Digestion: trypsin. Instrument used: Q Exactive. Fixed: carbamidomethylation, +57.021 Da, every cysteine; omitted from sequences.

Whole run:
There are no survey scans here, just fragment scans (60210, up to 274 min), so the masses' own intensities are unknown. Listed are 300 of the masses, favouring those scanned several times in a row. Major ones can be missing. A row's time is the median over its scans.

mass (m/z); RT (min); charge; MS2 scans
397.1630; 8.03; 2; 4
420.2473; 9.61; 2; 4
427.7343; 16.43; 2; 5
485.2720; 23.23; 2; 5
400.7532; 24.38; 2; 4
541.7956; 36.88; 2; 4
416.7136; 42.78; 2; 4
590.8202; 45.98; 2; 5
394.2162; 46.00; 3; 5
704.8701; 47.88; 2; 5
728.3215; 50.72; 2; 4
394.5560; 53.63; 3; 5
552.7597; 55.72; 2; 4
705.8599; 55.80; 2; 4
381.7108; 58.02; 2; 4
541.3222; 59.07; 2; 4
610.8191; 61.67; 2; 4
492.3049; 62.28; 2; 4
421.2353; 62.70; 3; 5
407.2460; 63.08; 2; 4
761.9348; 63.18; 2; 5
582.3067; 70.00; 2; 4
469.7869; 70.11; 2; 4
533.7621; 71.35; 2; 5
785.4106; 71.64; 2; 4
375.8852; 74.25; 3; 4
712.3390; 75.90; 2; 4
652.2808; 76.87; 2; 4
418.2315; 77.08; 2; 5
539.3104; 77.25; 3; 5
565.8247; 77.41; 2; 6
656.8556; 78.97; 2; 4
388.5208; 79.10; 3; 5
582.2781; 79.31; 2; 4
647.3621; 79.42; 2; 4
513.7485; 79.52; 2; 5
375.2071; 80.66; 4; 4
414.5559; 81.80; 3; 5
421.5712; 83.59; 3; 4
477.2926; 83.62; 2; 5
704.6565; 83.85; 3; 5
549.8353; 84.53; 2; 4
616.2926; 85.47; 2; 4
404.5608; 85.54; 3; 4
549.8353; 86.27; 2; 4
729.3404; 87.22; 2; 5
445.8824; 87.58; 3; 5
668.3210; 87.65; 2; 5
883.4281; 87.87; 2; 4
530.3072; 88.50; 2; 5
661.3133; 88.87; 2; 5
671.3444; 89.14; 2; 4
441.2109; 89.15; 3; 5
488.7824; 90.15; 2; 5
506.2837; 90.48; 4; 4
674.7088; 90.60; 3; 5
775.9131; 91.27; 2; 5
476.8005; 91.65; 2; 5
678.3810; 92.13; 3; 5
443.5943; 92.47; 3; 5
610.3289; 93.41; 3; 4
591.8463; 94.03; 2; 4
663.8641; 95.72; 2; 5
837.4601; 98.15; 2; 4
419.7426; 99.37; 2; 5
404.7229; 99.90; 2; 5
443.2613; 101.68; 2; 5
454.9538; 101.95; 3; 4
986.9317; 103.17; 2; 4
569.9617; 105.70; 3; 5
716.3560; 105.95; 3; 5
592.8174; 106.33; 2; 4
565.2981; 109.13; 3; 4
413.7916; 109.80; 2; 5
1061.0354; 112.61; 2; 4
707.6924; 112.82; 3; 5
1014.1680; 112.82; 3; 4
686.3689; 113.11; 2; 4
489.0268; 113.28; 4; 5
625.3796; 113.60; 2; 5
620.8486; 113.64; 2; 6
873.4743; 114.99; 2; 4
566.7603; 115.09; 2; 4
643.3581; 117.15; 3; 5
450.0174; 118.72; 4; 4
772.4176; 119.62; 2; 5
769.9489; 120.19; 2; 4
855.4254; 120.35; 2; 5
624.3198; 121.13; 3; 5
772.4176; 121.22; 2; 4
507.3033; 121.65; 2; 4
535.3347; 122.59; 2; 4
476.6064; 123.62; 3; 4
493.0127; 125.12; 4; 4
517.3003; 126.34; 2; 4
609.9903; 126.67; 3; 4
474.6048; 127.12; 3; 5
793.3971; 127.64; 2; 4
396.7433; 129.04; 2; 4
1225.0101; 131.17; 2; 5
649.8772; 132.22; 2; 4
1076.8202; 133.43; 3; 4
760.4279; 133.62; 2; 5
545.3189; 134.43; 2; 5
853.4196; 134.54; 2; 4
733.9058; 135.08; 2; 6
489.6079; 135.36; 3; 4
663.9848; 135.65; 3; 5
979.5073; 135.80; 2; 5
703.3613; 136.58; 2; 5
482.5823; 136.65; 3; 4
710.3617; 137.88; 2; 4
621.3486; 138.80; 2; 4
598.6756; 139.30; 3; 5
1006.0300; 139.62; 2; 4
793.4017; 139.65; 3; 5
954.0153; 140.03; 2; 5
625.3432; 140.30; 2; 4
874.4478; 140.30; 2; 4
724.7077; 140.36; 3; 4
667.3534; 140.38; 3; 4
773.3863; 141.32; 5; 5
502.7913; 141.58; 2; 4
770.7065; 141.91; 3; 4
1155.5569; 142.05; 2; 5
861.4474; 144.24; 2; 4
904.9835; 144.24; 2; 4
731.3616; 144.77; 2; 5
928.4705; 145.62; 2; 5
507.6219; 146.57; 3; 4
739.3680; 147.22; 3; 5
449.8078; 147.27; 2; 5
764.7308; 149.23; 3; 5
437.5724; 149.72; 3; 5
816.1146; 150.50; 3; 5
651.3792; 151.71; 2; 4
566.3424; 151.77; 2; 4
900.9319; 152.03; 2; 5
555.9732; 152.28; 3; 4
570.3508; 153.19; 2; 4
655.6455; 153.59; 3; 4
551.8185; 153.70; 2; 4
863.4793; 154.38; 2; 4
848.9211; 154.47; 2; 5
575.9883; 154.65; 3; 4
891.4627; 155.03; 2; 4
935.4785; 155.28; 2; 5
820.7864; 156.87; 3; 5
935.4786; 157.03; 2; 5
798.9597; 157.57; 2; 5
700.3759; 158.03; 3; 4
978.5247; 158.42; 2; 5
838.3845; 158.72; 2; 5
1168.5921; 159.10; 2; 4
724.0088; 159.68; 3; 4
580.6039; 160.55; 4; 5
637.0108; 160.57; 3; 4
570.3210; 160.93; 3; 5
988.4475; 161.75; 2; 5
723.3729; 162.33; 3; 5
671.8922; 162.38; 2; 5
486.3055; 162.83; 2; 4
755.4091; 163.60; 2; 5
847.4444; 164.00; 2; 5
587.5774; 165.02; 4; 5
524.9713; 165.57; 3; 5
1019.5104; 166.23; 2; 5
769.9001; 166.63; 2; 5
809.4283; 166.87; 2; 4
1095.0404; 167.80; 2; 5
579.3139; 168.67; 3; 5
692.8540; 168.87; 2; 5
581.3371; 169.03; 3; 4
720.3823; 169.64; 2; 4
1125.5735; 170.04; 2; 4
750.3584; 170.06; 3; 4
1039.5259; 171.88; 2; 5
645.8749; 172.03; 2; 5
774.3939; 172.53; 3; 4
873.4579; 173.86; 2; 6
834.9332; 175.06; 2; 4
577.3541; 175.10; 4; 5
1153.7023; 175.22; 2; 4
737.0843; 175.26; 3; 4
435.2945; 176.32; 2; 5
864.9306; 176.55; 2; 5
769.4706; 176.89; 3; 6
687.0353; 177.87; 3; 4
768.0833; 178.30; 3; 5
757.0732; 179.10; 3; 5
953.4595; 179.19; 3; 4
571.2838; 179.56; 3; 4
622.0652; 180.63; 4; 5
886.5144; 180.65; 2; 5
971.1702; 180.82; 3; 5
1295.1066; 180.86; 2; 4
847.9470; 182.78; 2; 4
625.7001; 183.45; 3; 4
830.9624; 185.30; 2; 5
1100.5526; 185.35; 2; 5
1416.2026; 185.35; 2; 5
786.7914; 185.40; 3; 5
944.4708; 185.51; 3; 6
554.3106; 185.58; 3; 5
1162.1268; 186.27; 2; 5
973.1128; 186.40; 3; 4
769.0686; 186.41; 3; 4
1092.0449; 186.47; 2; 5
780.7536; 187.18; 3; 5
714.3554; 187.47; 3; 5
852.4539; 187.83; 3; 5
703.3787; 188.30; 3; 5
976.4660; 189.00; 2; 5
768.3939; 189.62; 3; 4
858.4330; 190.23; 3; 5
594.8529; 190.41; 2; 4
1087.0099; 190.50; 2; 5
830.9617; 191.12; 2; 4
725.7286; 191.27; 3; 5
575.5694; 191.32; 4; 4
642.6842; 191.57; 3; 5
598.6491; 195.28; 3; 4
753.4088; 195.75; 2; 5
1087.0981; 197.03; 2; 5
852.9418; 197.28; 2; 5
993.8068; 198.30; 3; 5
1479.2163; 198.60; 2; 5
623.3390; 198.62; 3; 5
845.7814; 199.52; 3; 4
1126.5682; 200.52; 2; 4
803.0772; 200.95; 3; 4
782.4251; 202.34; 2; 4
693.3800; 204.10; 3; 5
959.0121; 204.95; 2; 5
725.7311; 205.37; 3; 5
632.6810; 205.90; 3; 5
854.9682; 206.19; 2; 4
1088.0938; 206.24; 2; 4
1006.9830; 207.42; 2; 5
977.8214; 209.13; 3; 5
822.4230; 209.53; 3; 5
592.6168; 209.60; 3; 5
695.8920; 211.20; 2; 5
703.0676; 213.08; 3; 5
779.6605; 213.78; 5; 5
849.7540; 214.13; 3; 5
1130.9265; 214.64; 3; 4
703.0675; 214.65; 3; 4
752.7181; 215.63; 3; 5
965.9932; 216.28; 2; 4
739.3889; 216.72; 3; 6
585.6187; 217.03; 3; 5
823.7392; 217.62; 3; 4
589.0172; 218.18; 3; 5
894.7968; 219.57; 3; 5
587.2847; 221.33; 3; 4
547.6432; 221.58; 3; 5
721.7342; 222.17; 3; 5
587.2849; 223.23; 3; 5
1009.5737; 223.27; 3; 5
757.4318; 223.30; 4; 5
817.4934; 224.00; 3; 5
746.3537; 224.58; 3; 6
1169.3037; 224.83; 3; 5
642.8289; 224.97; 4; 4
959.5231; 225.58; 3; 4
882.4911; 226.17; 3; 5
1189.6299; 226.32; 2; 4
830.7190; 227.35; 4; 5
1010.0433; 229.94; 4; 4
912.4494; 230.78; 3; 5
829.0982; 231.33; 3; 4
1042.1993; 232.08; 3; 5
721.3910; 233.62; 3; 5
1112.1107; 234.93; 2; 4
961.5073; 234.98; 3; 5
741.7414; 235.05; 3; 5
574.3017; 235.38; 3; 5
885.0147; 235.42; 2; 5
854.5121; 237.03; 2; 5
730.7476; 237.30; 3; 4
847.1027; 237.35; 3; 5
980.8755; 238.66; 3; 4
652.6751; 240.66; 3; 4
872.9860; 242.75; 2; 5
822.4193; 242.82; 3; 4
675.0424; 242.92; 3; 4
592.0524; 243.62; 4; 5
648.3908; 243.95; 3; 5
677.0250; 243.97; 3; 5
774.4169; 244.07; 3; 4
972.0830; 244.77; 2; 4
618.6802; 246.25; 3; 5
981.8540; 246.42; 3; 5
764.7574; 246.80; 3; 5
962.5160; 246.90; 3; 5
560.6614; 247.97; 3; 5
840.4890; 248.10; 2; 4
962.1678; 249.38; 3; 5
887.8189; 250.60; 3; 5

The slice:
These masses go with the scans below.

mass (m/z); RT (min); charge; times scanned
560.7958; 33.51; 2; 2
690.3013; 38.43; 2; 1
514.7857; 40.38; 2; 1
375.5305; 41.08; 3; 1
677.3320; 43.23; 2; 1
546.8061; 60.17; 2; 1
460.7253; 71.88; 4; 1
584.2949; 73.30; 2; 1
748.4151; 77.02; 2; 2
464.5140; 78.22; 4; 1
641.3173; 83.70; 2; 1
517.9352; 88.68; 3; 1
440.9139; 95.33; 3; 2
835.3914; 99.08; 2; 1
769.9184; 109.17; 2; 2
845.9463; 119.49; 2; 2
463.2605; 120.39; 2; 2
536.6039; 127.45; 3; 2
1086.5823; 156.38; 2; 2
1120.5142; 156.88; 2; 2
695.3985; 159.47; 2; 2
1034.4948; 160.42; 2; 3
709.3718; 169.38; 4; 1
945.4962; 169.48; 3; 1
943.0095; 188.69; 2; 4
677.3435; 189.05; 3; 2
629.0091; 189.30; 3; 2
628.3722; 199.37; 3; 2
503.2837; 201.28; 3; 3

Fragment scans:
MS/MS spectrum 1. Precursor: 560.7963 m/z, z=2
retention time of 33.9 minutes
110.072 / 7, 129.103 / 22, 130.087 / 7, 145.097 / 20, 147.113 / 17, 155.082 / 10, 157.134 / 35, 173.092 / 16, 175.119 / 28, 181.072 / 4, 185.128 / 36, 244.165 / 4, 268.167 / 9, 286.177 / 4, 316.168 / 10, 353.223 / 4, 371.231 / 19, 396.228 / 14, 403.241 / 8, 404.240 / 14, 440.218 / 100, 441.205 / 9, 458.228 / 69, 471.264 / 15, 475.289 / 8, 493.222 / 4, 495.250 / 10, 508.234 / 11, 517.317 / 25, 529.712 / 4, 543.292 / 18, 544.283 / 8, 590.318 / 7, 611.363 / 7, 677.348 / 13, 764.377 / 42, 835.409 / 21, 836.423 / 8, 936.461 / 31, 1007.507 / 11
Ranked matches:
- LATASSDNTIK (0.50)
- IATASSDNTIK (0.50)
Fragment matches for the first candidate: y1-H2O = 129.103; y1-NH3 = 130.087; y1 = 147.113; a2 = 157.134; b2 = 185.128; b3-H2O = 268.167; b3 = 286.177; y4 = 475.289; y10-H2O²⁺ = 495.250; y5 = 590.318; y6 = 677.348; y7 = 764.377; y8 = 835.409; y9 = 936.461; y10 = 1007.507

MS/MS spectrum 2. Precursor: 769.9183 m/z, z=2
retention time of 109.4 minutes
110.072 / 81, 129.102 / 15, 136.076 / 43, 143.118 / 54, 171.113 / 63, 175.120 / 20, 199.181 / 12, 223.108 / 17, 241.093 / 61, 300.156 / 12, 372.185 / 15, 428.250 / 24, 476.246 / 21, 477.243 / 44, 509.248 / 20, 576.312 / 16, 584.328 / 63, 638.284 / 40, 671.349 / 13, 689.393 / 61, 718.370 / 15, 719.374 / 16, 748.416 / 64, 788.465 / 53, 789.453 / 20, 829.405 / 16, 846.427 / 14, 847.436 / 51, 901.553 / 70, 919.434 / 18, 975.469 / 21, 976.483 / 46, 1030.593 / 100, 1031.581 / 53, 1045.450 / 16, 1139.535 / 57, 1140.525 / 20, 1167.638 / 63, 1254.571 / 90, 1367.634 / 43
Ranked matches:
- (carb)-SQIHEIVLVGGSTR (0.90)
Fragment matches: immonium H = 110.072; y1 = 175.120; b2-H2O = 241.093; b3 = 372.185; y5 = 477.243; b4 = 509.248; y6 = 576.312; y11²⁺ = 584.328; b5 = 638.284; y7 = 689.393; y8 = 788.465; y9 = 901.553; y10 = 1030.593; y11 = 1167.638

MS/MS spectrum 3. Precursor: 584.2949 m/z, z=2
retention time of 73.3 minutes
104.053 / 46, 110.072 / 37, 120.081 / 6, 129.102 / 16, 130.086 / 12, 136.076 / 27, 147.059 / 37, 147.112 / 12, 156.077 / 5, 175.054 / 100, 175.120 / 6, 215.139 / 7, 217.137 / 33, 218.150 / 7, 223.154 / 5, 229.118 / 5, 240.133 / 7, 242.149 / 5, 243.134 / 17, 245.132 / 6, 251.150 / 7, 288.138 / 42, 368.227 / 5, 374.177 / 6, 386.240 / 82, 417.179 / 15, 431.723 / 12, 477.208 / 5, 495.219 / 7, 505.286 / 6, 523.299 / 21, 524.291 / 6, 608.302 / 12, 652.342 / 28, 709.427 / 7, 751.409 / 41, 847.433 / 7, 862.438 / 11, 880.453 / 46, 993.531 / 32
Ranked matches:
- (carb)-MLEVEHPAAK (0.90)
Fragment matches: immonium M = 104.053; immonium H = 110.072; y1-H2O = 129.102; y1-NH3 = 130.086; a1 = 147.059; y1 = 147.112; b1 = 175.054; int LE-CO = 215.139; y2 = 218.150; int EV = 229.118; int PAA = 240.133; int LE = 243.134; b2 = 288.138; y4-H2O = 368.227; y4 = 386.240; b3 = 417.179; y8-H2O²⁺ = 431.723; int EVEH = 495.219; y5 = 523.299; y6 = 652.342; y7 = 751.409; y8-H2O = 862.438; y8 = 880.453; y9 = 993.531

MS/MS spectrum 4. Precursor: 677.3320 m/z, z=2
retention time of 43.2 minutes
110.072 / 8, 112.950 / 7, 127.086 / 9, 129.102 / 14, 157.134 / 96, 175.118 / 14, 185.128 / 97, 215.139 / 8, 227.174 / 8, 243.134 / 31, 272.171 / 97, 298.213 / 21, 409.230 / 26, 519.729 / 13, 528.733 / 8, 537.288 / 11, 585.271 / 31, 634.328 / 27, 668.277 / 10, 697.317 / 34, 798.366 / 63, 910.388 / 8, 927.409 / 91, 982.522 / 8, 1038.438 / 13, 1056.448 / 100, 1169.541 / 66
Ranked matches:
- ALLEETCQHPR (0.99)
Fragment matches: immonium H = 110.072; a2 = 157.134; y1 = 175.118; b2 = 185.128; int LE-CO = 215.139; int LL = 227.174; int LE = 243.134; y2 = 272.171; b3 = 298.213; y3 = 409.230; y8-H2O²⁺ = 519.729; y8²⁺ = 528.733; y4 = 537.288; y9²⁺ = 585.271; y5 = 697.317; y6 = 798.366; y7-NH3 = 910.388; y7 = 927.409; y8-H2O = 1038.438; y8 = 1056.448; y9 = 1169.541

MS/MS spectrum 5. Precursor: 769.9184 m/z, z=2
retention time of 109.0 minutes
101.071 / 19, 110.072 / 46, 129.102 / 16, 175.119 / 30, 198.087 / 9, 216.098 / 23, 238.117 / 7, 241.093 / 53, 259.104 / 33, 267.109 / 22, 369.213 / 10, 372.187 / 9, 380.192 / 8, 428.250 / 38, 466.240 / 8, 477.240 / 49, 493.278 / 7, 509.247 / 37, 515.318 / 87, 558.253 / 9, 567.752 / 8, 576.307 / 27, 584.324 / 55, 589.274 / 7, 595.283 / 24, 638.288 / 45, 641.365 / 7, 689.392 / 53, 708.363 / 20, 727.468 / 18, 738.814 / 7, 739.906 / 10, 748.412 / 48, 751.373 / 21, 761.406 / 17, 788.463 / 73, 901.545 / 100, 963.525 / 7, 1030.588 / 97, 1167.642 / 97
Same precursor as scan 2 and at about the same time. Recurring here: scan 2's y5, y6, y7, y8, y9, y10, y11 and y11²⁺.
Ranked matches:
- (carb)-SQIHEIVLVGGSTR (0.85)
- none of these (0.15)
Fragment matches: immonium Q = 101.071; immonium H = 110.072; y1 = 175.119; b2-H2O = 241.093; b2 = 259.104; int HE = 267.109; b3 = 372.187; int IHE = 380.192; y5 = 477.240; int IHEI = 493.278; b4 = 509.247; y6 = 576.307; y11²⁺ = 584.324; b5 = 638.288; y7 = 689.392; b6 = 751.373; p-NH3²⁺ = 761.406; y8 = 788.463; y9 = 901.545; b8 = 963.525; y10 = 1030.588; y11 = 1167.642

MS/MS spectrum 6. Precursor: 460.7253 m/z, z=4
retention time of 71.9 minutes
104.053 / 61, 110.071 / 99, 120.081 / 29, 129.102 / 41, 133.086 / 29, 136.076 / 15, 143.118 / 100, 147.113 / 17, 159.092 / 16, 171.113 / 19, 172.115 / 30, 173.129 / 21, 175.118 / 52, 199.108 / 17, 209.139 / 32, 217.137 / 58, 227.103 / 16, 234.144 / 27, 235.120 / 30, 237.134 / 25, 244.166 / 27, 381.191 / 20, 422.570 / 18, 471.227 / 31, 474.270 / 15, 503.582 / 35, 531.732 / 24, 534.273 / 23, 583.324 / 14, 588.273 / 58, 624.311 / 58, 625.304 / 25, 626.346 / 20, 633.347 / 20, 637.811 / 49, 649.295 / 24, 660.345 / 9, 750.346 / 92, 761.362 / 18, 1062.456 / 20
Ranked matches:
- MLSPHVLGEDHYNTAR (0.99)
Fragment matches: immonium M = 104.053; immonium H = 110.071; immonium Y = 136.076; int LG-CO = 143.118; int LG = 171.113; y1 = 175.118; int HV-CO = 209.139; a2 = 217.137; int PH = 235.120; int HV = 237.134; y6²⁺ = 381.191; y12³⁺ = 471.227; y13³⁺ = 503.582; y9²⁺ = 531.732; y10²⁺ = 588.273; y5 = 624.311; y11²⁺ = 637.811; y6 = 761.362; y9 = 1062.456

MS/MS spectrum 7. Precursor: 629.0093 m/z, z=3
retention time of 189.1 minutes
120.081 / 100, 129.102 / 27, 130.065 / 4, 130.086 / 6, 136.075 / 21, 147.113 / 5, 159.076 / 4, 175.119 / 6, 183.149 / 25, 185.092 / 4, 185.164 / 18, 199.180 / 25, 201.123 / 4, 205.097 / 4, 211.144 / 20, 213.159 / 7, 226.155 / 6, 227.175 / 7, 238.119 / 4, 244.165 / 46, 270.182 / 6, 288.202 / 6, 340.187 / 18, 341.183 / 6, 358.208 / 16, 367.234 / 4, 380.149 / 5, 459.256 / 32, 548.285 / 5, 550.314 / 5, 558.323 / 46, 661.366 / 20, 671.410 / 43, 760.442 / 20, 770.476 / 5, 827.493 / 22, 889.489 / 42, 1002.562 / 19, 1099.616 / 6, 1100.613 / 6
Ranked matches:
- LLYDTFSAFGVIVTNPK (0.99)
Fragment matches: immonium F = 120.081; y1-H2O = 129.102; y1-NH3 = 130.086; immonium Y = 136.075; y1 = 147.113; int SA = 159.076; int VI-CO = 185.164; a2 = 199.180; int VT = 201.123; int FG = 205.097; int VI = 213.159; y2-H2O = 226.155; b2 = 227.175; y2 = 244.165; int GVI = 270.182; y3-NH3 = 341.183; y3 = 358.208; y4 = 459.256; y5 = 558.323; y6 = 671.410; y7 = 770.476; y8 = 827.493

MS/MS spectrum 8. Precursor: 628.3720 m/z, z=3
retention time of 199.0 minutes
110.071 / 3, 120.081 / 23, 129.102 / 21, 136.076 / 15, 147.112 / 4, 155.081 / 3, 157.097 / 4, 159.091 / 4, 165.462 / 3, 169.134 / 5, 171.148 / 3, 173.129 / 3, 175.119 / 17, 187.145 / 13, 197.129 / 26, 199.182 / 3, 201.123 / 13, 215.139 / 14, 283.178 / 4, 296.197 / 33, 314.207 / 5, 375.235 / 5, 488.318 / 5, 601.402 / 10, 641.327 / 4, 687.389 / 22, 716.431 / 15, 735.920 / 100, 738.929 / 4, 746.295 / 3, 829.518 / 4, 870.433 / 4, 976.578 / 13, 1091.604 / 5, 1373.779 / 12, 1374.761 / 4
Ranked matches:
- ITVVPPGKDFIDIILSR (0.99)
Fragment matches: immonium F = 120.081; int PG = 155.081; int TV-CO = 173.129; y1 = 175.119; a2 = 187.145; b2-H2O = 197.129; int TV = 201.123; b2 = 215.139; int PGK = 283.178; b3-H2O = 296.197; b3 = 314.207; y3 = 375.235; y4 = 488.318; y5 = 601.402; y12²⁺ = 687.389; y6 = 716.431; y13²⁺ = 735.920; y7 = 829.518; y8 = 976.578; y9 = 1091.604; y12 = 1373.779

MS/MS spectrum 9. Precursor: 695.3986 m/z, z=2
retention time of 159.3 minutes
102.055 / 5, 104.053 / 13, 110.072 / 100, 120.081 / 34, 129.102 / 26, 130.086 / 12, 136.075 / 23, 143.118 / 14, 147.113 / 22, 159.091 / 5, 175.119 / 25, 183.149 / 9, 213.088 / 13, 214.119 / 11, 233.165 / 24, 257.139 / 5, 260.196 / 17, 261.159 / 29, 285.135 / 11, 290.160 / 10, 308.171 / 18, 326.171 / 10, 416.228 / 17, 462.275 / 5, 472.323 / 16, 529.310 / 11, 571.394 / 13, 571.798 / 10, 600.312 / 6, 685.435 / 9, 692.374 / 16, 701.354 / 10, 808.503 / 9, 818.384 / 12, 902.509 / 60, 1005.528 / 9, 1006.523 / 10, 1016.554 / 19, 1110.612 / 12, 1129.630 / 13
Ranked matches:
- IFLNPLYLPGSR (0.99)
Fragment matches: immonium F = 120.081; immonium Y = 136.075; y1 = 175.119; a2 = 233.165; b2 = 261.159; y4 = 416.228; y5 = 529.310; y6 = 692.374; y8 = 902.509; y9 = 1016.554; y10 = 1129.630

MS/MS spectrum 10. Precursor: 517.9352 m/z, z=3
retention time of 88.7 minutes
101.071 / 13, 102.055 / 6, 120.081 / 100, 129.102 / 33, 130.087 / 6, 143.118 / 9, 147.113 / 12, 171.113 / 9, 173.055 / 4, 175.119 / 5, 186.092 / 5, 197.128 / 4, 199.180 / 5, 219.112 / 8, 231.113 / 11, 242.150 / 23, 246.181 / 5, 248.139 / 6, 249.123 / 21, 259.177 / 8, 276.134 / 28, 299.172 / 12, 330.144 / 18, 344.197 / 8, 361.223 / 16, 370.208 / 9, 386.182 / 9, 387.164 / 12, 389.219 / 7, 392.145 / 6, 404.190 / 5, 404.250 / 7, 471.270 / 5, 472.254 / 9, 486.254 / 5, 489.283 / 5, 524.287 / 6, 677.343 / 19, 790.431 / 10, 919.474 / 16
Ranked matches: unknown

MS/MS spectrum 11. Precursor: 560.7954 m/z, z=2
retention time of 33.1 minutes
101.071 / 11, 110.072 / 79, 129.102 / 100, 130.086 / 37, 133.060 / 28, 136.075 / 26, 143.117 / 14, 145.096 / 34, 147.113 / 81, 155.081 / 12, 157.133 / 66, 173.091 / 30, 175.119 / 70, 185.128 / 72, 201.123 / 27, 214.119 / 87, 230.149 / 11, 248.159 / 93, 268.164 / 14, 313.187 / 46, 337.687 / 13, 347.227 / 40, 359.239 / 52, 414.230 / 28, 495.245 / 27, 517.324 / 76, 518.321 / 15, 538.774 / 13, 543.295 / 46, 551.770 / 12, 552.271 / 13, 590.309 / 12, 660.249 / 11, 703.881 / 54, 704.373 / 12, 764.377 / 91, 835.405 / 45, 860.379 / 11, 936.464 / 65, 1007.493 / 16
Ranked matches:
- LATASSDNTIK (0.50)
- IATASSDNTIK (0.50)
Fragment matches for the first candidate: y1-H2O = 129.102; y1-NH3 = 130.086; y1 = 147.113; a2 = 157.133; b2 = 185.128; b3-H2O = 268.164; y10-H2O²⁺ = 495.245; y5 = 590.309; y7 = 764.377; y8 = 835.405; y9 = 936.464; y10 = 1007.493

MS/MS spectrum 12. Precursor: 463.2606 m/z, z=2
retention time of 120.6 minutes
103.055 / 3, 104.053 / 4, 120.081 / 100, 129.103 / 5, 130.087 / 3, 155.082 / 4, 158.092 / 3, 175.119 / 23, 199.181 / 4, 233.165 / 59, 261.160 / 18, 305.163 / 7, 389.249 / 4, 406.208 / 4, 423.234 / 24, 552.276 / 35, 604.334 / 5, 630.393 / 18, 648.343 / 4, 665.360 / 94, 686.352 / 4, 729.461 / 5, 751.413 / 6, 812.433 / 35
Ranked matches:
- LFLETFR (0.99)
Fragment matches: immonium F = 120.081; y1-NH3 = 158.092; y1 = 175.119; a2 = 233.165; b2 = 261.160; y2-NH3 = 305.163; y3-NH3 = 406.208; y3 = 423.234; y4 = 552.276; b5 = 604.334; y5 = 665.360; y6 = 812.433

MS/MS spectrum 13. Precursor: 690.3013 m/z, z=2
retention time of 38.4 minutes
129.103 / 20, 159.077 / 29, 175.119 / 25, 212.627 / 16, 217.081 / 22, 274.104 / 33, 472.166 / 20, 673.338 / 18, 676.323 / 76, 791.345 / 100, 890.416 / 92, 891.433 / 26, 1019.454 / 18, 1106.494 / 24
Ranked matches:
- TGDSEVDGSEVER (0.99)
Fragment matches: b2 = 159.077; y1 = 175.119; int SE = 217.081; b3 = 274.104; b5-H2O = 472.166; y6 = 676.323; y7 = 791.345; y8 = 890.416; y9 = 1019.454; y10 = 1106.494

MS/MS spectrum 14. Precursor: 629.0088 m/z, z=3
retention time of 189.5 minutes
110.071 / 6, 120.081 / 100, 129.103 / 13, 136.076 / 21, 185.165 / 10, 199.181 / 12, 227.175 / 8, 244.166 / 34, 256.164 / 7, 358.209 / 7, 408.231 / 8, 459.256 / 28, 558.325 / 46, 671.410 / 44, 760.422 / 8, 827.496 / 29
Same precursor as scan 7 and at about the same time. The peaks in common include scan 7's b2, y2, y3, y4, y5, y6 and y8.
Ranked matches:
- LLYDTFSAFGVIVTNPK (0.90)
Fragment matches: immonium F = 120.081; y1-H2O = 129.103; immonium Y = 136.076; a2 = 199.181; b2 = 227.175; y2 = 244.166; y3 = 358.209; y4 = 459.256; y5 = 558.325; y6 = 671.410; y8 = 827.496

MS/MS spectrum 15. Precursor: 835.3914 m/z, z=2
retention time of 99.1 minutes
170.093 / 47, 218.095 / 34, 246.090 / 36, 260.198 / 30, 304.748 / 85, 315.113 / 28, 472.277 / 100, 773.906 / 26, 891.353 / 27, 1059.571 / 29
Ranked matches:
- NMSYDSANLTTPDIK (0.90)
Fragment matches: a2 = 218.095; b2 = 246.090; y2 = 260.198; b3-H2O = 315.113; y4 = 472.277; y10 = 1059.571

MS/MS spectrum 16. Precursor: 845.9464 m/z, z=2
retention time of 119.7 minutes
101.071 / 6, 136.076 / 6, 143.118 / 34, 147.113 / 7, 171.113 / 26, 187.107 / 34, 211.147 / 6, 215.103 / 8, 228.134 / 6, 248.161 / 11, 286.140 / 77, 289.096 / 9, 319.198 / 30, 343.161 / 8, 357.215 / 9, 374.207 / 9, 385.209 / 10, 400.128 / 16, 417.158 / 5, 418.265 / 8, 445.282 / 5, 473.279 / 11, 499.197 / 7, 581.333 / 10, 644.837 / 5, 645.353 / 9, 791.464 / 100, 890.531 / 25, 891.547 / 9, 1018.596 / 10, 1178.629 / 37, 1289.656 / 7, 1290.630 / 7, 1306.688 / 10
Ranked matches:
- GIDVQCQVPLYVATK (0.99)
Fragment matches: immonium Q = 101.071; immonium Y = 136.076; a2 = 143.118; y1 = 147.113; b2 = 171.113; int DV-CO = 187.107; int PL = 211.147; int DV = 215.103; int VQ = 228.134; y2 = 248.161; b3 = 286.140; int QC = 289.096; y3 = 319.198; int DVQ = 343.161; a4 = 357.215; int PLY = 374.207; b4 = 385.209; int QCQ = 417.158; y4 = 418.265; int VPLY = 473.279; y5 = 581.333; y11-H2O²⁺ = 644.837; y7 = 791.464; y8 = 890.531; y9 = 1018.596; y10 = 1178.629; y11-NH3 = 1289.656; y11 = 1306.688

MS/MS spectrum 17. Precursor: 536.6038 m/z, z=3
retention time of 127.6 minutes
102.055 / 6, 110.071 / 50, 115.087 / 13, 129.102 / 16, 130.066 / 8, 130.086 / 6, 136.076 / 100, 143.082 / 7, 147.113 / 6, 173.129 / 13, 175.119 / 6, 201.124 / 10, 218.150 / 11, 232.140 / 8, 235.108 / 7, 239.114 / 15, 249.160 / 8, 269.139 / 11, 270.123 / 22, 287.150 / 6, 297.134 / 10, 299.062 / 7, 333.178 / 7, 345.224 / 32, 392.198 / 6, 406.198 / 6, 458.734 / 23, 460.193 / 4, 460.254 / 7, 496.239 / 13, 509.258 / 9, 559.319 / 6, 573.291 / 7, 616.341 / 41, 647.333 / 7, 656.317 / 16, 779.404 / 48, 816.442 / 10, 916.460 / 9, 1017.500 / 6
Ranked matches:
- QWYLTHYGVDIGR (0.99)
Fragment matches: immonium H = 110.071; immonium Y = 136.076; y1 = 175.119; y2 = 232.140; int TH = 239.114; a2 = 287.150; b2-H2O = 297.134; y3 = 345.224; b6-H2O²⁺ = 406.198; y8²⁺ = 458.734; b3-H2O = 460.193; y4 = 460.254; y9²⁺ = 509.258; y5 = 559.319; y6 = 616.341; y11²⁺ = 647.333; y7 = 779.404; y8 = 916.460

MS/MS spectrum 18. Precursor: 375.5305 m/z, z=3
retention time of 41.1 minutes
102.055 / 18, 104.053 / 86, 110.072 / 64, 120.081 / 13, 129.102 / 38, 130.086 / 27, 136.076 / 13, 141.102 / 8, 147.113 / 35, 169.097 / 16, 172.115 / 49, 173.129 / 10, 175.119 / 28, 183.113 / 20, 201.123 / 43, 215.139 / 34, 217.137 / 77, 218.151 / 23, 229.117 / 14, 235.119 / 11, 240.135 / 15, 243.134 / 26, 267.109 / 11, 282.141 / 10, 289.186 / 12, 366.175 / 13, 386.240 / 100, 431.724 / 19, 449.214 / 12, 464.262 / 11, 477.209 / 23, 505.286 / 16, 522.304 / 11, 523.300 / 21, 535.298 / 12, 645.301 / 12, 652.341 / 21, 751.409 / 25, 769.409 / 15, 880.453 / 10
Compared with scan 3, this peptide measures about 43.01 Da lighter. Recurring here: scan 3's y1, y2, y4, y5, y6, y7 and y8.
Ranked matches:
- MLEVEHPAAK (0.99)
Fragment matches: immonium E = 102.055; immonium M = 104.053; immonium H = 110.072; y1-H2O = 129.102; y1-NH3 = 130.086; int PA-CO = 141.102; y1 = 147.113; int PA = 169.097; y2-NH3 = 201.123; int LE-CO = 215.139; a2 = 217.137; y2 = 218.151; int EV = 229.117; int HP = 235.119; int PAA = 240.135; int LE = 243.134; int EH = 267.109; y3 = 289.186; int VEH = 366.175; y4 = 386.240; y8-H2O²⁺ = 431.724; y5 = 523.300; y6 = 652.341; y7 = 751.409; y8 = 880.453

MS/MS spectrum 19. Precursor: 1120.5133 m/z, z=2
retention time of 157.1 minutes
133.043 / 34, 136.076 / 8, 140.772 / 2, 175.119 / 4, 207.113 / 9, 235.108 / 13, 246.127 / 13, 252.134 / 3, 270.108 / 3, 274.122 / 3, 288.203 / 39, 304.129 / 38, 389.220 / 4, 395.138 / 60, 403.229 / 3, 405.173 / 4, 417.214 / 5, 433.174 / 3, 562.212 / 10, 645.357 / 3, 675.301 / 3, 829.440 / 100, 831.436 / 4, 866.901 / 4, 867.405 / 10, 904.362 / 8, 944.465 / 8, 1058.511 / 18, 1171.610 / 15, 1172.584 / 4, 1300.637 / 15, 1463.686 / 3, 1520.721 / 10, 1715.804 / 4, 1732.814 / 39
Ranked matches:
- AYCLPDGYEINDPSLEDIR (0.99)
Fragment matches: immonium C(cam) = 133.043; immonium Y = 136.076; y1 = 175.119; a2 = 207.113; b2 = 235.108; int CL-CO = 246.127; int PDG = 270.108; int CL = 274.122; y2 = 288.203; b3 = 395.138; y3 = 403.229; int PDGY = 433.174; int PDGYE = 562.212; y5 = 645.357; int PDGYEI = 675.301; y7 = 829.440; y15²⁺ = 866.901; y8 = 944.465; y9 = 1058.511; y11 = 1300.637; y13 = 1520.721; y15 = 1732.814

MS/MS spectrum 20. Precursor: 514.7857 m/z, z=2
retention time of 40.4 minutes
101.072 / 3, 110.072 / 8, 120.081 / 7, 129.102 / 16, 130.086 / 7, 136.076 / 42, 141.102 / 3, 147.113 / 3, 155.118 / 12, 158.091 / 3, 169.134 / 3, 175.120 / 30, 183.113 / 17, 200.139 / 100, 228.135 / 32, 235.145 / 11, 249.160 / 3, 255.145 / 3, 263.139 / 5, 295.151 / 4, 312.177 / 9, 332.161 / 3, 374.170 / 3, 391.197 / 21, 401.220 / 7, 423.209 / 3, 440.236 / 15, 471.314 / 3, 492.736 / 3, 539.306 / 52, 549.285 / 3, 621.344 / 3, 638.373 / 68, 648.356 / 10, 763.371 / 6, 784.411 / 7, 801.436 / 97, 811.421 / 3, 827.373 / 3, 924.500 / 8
Ranked matches:
- NLYVVQHR (0.99)
Fragment matches: immonium Q = 101.072; immonium H = 110.072; immonium Y = 136.076; y1-NH3 = 158.091; y1 = 175.120; a2 = 200.139; b2 = 228.135; int YV-CO = 235.145; int YV = 263.139; y2-NH3 = 295.151; y2 = 312.177; b3-NH3 = 374.170; b3 = 391.197; y6²⁺ = 401.220; y3-NH3 = 423.209; y3 = 440.236; y4 = 539.306; y5-NH3 = 621.344; y5 = 638.373; y6-NH3 = 784.411; y6 = 801.436

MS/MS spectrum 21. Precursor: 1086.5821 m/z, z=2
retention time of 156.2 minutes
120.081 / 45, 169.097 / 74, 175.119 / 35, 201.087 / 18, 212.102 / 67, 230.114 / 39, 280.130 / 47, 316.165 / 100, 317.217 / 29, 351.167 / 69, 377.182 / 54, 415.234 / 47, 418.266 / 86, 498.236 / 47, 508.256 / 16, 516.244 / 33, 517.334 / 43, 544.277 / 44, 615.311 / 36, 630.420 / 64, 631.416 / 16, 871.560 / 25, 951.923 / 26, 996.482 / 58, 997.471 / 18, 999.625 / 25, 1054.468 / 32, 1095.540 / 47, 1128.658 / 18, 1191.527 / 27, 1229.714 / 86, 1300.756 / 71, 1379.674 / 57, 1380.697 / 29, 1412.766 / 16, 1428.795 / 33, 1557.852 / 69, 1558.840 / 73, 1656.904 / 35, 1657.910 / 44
Ranked matches:
- EAPAFVEQATEQQILVTGIK (0.99)
Fragment matches: immonium F = 120.081; int AP = 169.097; b2 = 201.087; b3-H2O = 280.130; int PAF = 316.165; y3 = 317.217; b4-H2O = 351.167; int PAFV = 415.234; y4 = 418.266; b5-H2O = 498.236; b5 = 516.244; y5 = 517.334; int PAFVE = 544.277; b6 = 615.311; y6 = 630.420; y8 = 871.560; y9 = 999.625; y10 = 1128.658; y11 = 1229.714; y12 = 1300.756; y13 = 1428.795; y14 = 1557.852; y15 = 1656.904; y15 M+1 = 1657.910

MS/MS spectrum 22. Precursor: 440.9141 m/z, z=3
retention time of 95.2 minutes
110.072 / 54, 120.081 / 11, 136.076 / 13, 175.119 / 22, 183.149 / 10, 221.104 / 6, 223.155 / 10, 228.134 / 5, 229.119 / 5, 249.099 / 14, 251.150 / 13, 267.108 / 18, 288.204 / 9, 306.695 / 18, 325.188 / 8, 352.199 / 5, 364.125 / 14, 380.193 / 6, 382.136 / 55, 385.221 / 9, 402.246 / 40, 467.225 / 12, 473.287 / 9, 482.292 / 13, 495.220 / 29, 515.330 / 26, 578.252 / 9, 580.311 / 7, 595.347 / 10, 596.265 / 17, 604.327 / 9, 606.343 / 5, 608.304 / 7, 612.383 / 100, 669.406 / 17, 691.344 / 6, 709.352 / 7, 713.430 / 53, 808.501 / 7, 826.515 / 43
Ranked matches:
- IDEHLTPLNLR (0.99)
Fragment matches: immonium H = 110.072; y1 = 175.119; int HL-CO = 223.155; int LN = 228.134; b2 = 229.119; int EH-H2O = 249.099; int HL = 251.150; int EH = 267.108; y2 = 288.204; y5²⁺ = 306.695; int PLN = 325.188; int HLT = 352.199; int DEH-H2O = 364.125; int EHL = 380.193; int DEH = 382.136; y3-NH3 = 385.221; y3 = 402.246; a4 = 467.225; y8-H2O²⁺ = 473.287; y8²⁺ = 482.292; b4 = 495.220; y4 = 515.330; a5 = 580.311; y10²⁺ = 604.327; b5 = 608.304; y5 = 612.383; b6-H2O = 691.344; b6 = 709.352; y6 = 713.430; y7-H2O = 808.501; y7 = 826.515

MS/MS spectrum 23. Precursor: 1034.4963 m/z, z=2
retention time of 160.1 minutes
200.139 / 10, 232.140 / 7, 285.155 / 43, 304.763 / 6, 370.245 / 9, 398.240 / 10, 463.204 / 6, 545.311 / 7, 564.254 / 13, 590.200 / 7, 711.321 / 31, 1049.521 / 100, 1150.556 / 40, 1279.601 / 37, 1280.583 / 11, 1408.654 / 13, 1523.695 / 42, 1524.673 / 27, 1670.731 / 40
Ranked matches: unassigned

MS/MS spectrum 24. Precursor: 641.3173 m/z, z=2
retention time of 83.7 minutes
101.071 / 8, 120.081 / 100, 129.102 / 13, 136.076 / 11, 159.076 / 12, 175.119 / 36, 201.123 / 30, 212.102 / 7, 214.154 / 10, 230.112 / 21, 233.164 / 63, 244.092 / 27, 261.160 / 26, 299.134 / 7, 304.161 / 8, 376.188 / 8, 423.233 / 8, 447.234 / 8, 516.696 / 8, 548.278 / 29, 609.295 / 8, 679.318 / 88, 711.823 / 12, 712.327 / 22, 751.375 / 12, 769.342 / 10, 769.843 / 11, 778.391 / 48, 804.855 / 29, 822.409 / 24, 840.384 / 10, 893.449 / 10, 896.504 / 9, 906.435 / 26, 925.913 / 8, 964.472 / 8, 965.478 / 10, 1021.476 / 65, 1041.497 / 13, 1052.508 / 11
Ranked matches:
- FLDQVMTSGQR (0.99)
Fragment matches: immonium Q = 101.071; immonium F = 120.081; y1 = 175.119; a2 = 233.164; int DQ = 244.092; b2 = 261.160; b3 = 376.188; y4 = 447.234; y5 = 548.278; y6 = 679.318; y7 = 778.391; y8 = 906.435; y9 = 1021.476

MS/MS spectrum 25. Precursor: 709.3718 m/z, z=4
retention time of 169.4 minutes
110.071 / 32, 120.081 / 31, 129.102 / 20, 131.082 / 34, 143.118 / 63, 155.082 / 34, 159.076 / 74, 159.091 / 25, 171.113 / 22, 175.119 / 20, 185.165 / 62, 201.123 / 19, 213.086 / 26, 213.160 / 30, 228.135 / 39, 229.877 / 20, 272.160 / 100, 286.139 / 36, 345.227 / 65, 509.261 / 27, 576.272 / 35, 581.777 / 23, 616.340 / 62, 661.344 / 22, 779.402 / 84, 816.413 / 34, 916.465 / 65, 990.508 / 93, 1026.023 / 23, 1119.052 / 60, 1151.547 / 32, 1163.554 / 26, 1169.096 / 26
Relative to scan 17, the neutral mass is about 1226.67 Da heavier. Shared peaks include scan 17's y1, y3, y6, y7, y8 and y9²⁺.
Ranked matches:
- SAIVQVDAAPFKQWYLTHYGVDIGR (0.90)
Fragment matches: immonium H = 110.071; immonium F = 120.081; a2 = 131.082; int IG-CO = 143.118; b2 = 159.076; immonium W = 159.091; int IG = 171.113; y1 = 175.119; int IV-CO = 185.165; int IV = 213.160; int VQ = 228.135; b3 = 272.160; int VDA = 286.139; y3 = 345.227; y9²⁺ = 509.261; y6 = 616.340; y7 = 779.402; y8 = 916.465; y16²⁺ = 990.508; y17²⁺ = 1026.023; y19²⁺ = 1119.052

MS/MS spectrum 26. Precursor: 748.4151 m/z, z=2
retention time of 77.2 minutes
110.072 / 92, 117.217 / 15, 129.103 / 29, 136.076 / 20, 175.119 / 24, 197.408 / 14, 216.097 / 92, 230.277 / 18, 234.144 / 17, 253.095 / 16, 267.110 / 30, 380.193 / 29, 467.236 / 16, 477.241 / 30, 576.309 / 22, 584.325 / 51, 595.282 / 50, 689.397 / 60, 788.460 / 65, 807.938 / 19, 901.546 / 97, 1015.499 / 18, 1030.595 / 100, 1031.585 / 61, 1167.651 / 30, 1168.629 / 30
Relative to scan 2, this peptide measures about 43.01 Da lighter. Recurring here: scan 2's y5, y6, y7, y8, y9, y10, y11 and y11²⁺. Moved by the same mass: that scan's b5 to 595.282.
Ranked matches:
- SQIHEIVLVGGSTR (0.99)
Fragment matches: immonium H = 110.072; y1 = 175.119; b2 = 216.097; int HE = 267.110; int IHE = 380.193; y5 = 477.241; y6 = 576.309; y11²⁺ = 584.325; b5 = 595.282; y7 = 689.397; y8 = 788.460; y9 = 901.546; y10 = 1030.595; y11 = 1167.651

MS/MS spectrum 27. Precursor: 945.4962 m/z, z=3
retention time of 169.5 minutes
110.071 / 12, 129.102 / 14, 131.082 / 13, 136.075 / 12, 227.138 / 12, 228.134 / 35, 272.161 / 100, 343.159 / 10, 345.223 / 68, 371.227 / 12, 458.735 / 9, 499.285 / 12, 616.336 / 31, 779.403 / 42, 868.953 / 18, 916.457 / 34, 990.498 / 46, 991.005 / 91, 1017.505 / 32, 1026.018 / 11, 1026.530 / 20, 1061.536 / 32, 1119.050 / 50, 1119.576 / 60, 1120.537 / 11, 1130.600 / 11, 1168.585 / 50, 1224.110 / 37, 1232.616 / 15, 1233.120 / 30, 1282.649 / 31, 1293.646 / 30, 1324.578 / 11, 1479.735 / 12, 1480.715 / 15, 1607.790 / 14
The same neutral mass as scan 25, in a different charge state and at about the same time. The peaks in common include that scan's b3, y3, y6, y7, y8, y16²⁺, y17²⁺ and y19²⁺.
Ranked matches:
- SAIVQVDAAPFKQWYLTHYGVDIGR (0.99)
Fragment matches: immonium H = 110.071; a2 = 131.082; immonium Y = 136.075; int VQ = 228.134; b3 = 272.161; int QVD = 343.159; y3 = 345.223; b4 = 371.227; y8²⁺ = 458.735; b5 = 499.285; y6 = 616.336; y7 = 779.403; y8 = 916.457; y16²⁺ = 990.498; y16²⁺ M+1 = 991.005; y9 = 1017.505; y17²⁺ = 1026.018; y18²⁺ = 1061.536; y19²⁺ = 1119.050; y10 = 1130.600; y20²⁺ = 1168.585; y21-NH3²⁺ = 1224.110; y21²⁺ = 1232.616; y21²⁺ M+1 = 1233.120; y11 = 1293.646; y12 = 1479.735; y13 = 1607.790

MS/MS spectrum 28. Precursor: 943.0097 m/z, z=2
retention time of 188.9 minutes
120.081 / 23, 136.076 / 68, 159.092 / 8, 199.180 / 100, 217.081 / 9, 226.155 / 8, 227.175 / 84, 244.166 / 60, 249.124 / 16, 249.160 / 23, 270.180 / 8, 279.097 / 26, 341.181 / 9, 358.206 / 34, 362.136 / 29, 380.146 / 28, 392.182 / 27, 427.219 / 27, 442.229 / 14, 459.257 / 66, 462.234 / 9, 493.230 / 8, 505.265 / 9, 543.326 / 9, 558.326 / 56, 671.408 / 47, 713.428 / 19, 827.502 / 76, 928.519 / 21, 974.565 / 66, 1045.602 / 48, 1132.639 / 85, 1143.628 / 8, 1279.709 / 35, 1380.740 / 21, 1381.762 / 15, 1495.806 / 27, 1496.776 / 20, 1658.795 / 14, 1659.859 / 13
Same neutral mass as scan 14, in a different charge state. The peaks in common include that scan's b2, y2, y3, y4, y5, y6 and y8.
Ranked matches:
- LLYDTFSAFGVIVTNPK (0.99)
Fragment matches: immonium F = 120.081; immonium Y = 136.076; a2 = 199.180; int DT = 217.081; y2-H2O = 226.155; b2 = 227.175; y2 = 244.166; int TF = 249.124; int GVI = 270.180; int YD = 279.097; y3-NH3 = 341.181; y3 = 358.206; int YDT-H2O = 362.136; int YDT = 380.146; int LYD = 392.182; y4-NH3 = 442.229; y4 = 459.257; int LYDT = 493.230; b4 = 505.265; y5 = 558.326; y6 = 671.408; y8 = 827.502; y9 = 974.565; y10 = 1045.602; y11 = 1132.639; y12 = 1279.709; y13 = 1380.740

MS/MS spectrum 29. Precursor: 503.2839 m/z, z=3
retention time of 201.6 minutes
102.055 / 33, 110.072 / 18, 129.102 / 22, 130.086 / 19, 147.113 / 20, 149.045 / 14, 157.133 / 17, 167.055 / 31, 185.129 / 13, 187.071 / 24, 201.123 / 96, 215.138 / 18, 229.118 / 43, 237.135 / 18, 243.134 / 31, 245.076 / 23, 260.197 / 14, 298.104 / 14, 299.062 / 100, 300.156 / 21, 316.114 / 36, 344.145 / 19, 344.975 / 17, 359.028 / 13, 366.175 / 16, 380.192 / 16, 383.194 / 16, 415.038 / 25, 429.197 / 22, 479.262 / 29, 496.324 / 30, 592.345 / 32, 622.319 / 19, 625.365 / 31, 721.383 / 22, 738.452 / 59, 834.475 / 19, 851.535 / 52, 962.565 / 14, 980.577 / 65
Ranked matches:
- VEDAIEILEHVLK (0.99)
Fragment matches: immonium E = 102.055; immonium H = 110.072; y1-H2O = 129.102; y1-NH3 = 130.086; y1 = 147.113; int AI-CO = 157.133; int AI = 185.129; int DA = 187.071; a2 = 201.123; int IE-CO = 215.138; b2 = 229.118; int HV = 237.135; int IE = 243.134; int ED = 245.076; y2 = 260.197; int EDA-H2O = 298.104; int DAI = 300.156; int EDA = 316.114; b3 = 344.145; int EHV = 366.175; int LEH = 380.192; int EDAI = 429.197; int LEHV = 479.262; y4 = 496.324; y5 = 625.365; y6 = 738.452; y7 = 851.535; y8-H2O = 962.565; y8 = 980.577

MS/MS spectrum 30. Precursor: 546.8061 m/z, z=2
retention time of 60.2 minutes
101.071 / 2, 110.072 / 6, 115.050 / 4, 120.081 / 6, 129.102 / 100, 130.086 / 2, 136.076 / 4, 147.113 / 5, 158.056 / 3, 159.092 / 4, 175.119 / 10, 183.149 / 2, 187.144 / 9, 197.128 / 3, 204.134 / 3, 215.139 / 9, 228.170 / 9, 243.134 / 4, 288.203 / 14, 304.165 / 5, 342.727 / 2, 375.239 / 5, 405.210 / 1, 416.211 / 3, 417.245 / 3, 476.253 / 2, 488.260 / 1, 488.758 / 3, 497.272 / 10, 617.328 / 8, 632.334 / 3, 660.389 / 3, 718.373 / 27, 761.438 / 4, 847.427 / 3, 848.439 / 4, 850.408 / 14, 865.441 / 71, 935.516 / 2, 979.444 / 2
Ranked matches: unidentified

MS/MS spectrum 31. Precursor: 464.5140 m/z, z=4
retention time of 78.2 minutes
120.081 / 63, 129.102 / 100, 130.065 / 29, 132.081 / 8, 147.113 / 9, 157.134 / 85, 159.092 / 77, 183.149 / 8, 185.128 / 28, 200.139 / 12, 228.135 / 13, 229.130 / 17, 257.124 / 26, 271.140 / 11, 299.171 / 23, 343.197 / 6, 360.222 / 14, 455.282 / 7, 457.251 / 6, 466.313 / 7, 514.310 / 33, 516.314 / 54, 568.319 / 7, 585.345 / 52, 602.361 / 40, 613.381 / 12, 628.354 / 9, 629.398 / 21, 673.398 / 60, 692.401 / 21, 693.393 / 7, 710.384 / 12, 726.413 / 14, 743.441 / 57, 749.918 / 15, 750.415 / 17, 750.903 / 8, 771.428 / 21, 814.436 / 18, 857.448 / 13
Ranked matches:
- VKEDVRPIFWANRPK (0.99)
Fragment matches: immonium F = 120.081; y1-H2O = 129.102; y1 = 147.113; immonium W = 159.092; int VRPI = 466.313; y4 = 514.310; y5-NH3 = 568.319; y5 = 585.345; y11²⁺ = 692.401; b6-NH3 = 710.384; y12²⁺ = 749.918; y12²⁺ M+1 = 750.415; y6 = 771.428; y13²⁺ = 814.436
Probable co-eluting peptide: ALNLGVNVK (2+), giving b2 = 185.128; b3 = 299.171; y3 = 360.222; y5 = 516.314; y6 = 629.398; y7 = 743.441

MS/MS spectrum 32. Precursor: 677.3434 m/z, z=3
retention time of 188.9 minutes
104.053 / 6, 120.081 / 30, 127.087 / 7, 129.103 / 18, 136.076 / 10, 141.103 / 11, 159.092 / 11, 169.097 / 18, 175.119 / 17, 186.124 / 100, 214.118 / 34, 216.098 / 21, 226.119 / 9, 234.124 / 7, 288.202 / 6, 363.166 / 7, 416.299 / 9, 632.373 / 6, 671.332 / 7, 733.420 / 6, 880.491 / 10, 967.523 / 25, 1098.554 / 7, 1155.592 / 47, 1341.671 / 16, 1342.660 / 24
Ranked matches:
- NVLTNFWGMSFTTDKLR (0.99)
Fragment matches: immonium M = 104.053; immonium F = 120.081; immonium W = 159.092; y1 = 175.119; a2 = 186.124; b2 = 214.118; int TN = 216.098; y2 = 288.202; int TNF = 363.166; y3 = 416.299; y5 = 632.373; y11²⁺ = 671.332; y6 = 733.420; y7 = 880.491; y8 = 967.523; y9 = 1098.554; y10 = 1155.592; y11 = 1341.671

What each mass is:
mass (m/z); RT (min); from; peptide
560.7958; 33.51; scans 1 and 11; LATASSDNTIK (I or L uncertain)
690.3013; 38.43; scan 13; TGDSEVDGSEVER
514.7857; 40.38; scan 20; NLYVVQHR
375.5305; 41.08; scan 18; MLEVEHPAAK
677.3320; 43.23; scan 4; ALLEETCQHPR
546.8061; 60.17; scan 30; unknown
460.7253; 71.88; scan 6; MLSPHVLGEDHYNTAR
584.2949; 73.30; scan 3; (carb)-MLEVEHPAAK
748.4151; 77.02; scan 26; SQIHEIVLVGGSTR
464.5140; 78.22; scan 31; VKEDVRPIFWANRPK
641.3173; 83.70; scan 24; FLDQVMTSGQR
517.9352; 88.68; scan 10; unknown
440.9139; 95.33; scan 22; IDEHLTPLNLR
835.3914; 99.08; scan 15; NMSYDSANLTTPDIK
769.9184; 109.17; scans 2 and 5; (carb)-SQIHEIVLVGGSTR
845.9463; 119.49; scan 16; GIDVQCQVPLYVATK
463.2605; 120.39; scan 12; LFLETFR
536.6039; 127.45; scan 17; QWYLTHYGVDIGR
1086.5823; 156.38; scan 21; EAPAFVEQATEQQILVTGIK
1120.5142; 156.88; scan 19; AYCLPDGYEINDPSLEDIR
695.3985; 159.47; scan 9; IFLNPLYLPGSR
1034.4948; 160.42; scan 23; unknown
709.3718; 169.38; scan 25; SAIVQVDAAPFKQWYLTHYGVDIGR
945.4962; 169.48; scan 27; SAIVQVDAAPFKQWYLTHYGVDIGR
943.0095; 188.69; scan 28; LLYDTFSAFGVIVTNPK
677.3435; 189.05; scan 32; NVLTNFWGMSFTTDKLR
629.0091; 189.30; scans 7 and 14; LLYDTFSAFGVIVTNPK
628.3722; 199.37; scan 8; ITVVPPGKDFIDIILSR
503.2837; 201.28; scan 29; VEDAIEILEHVLK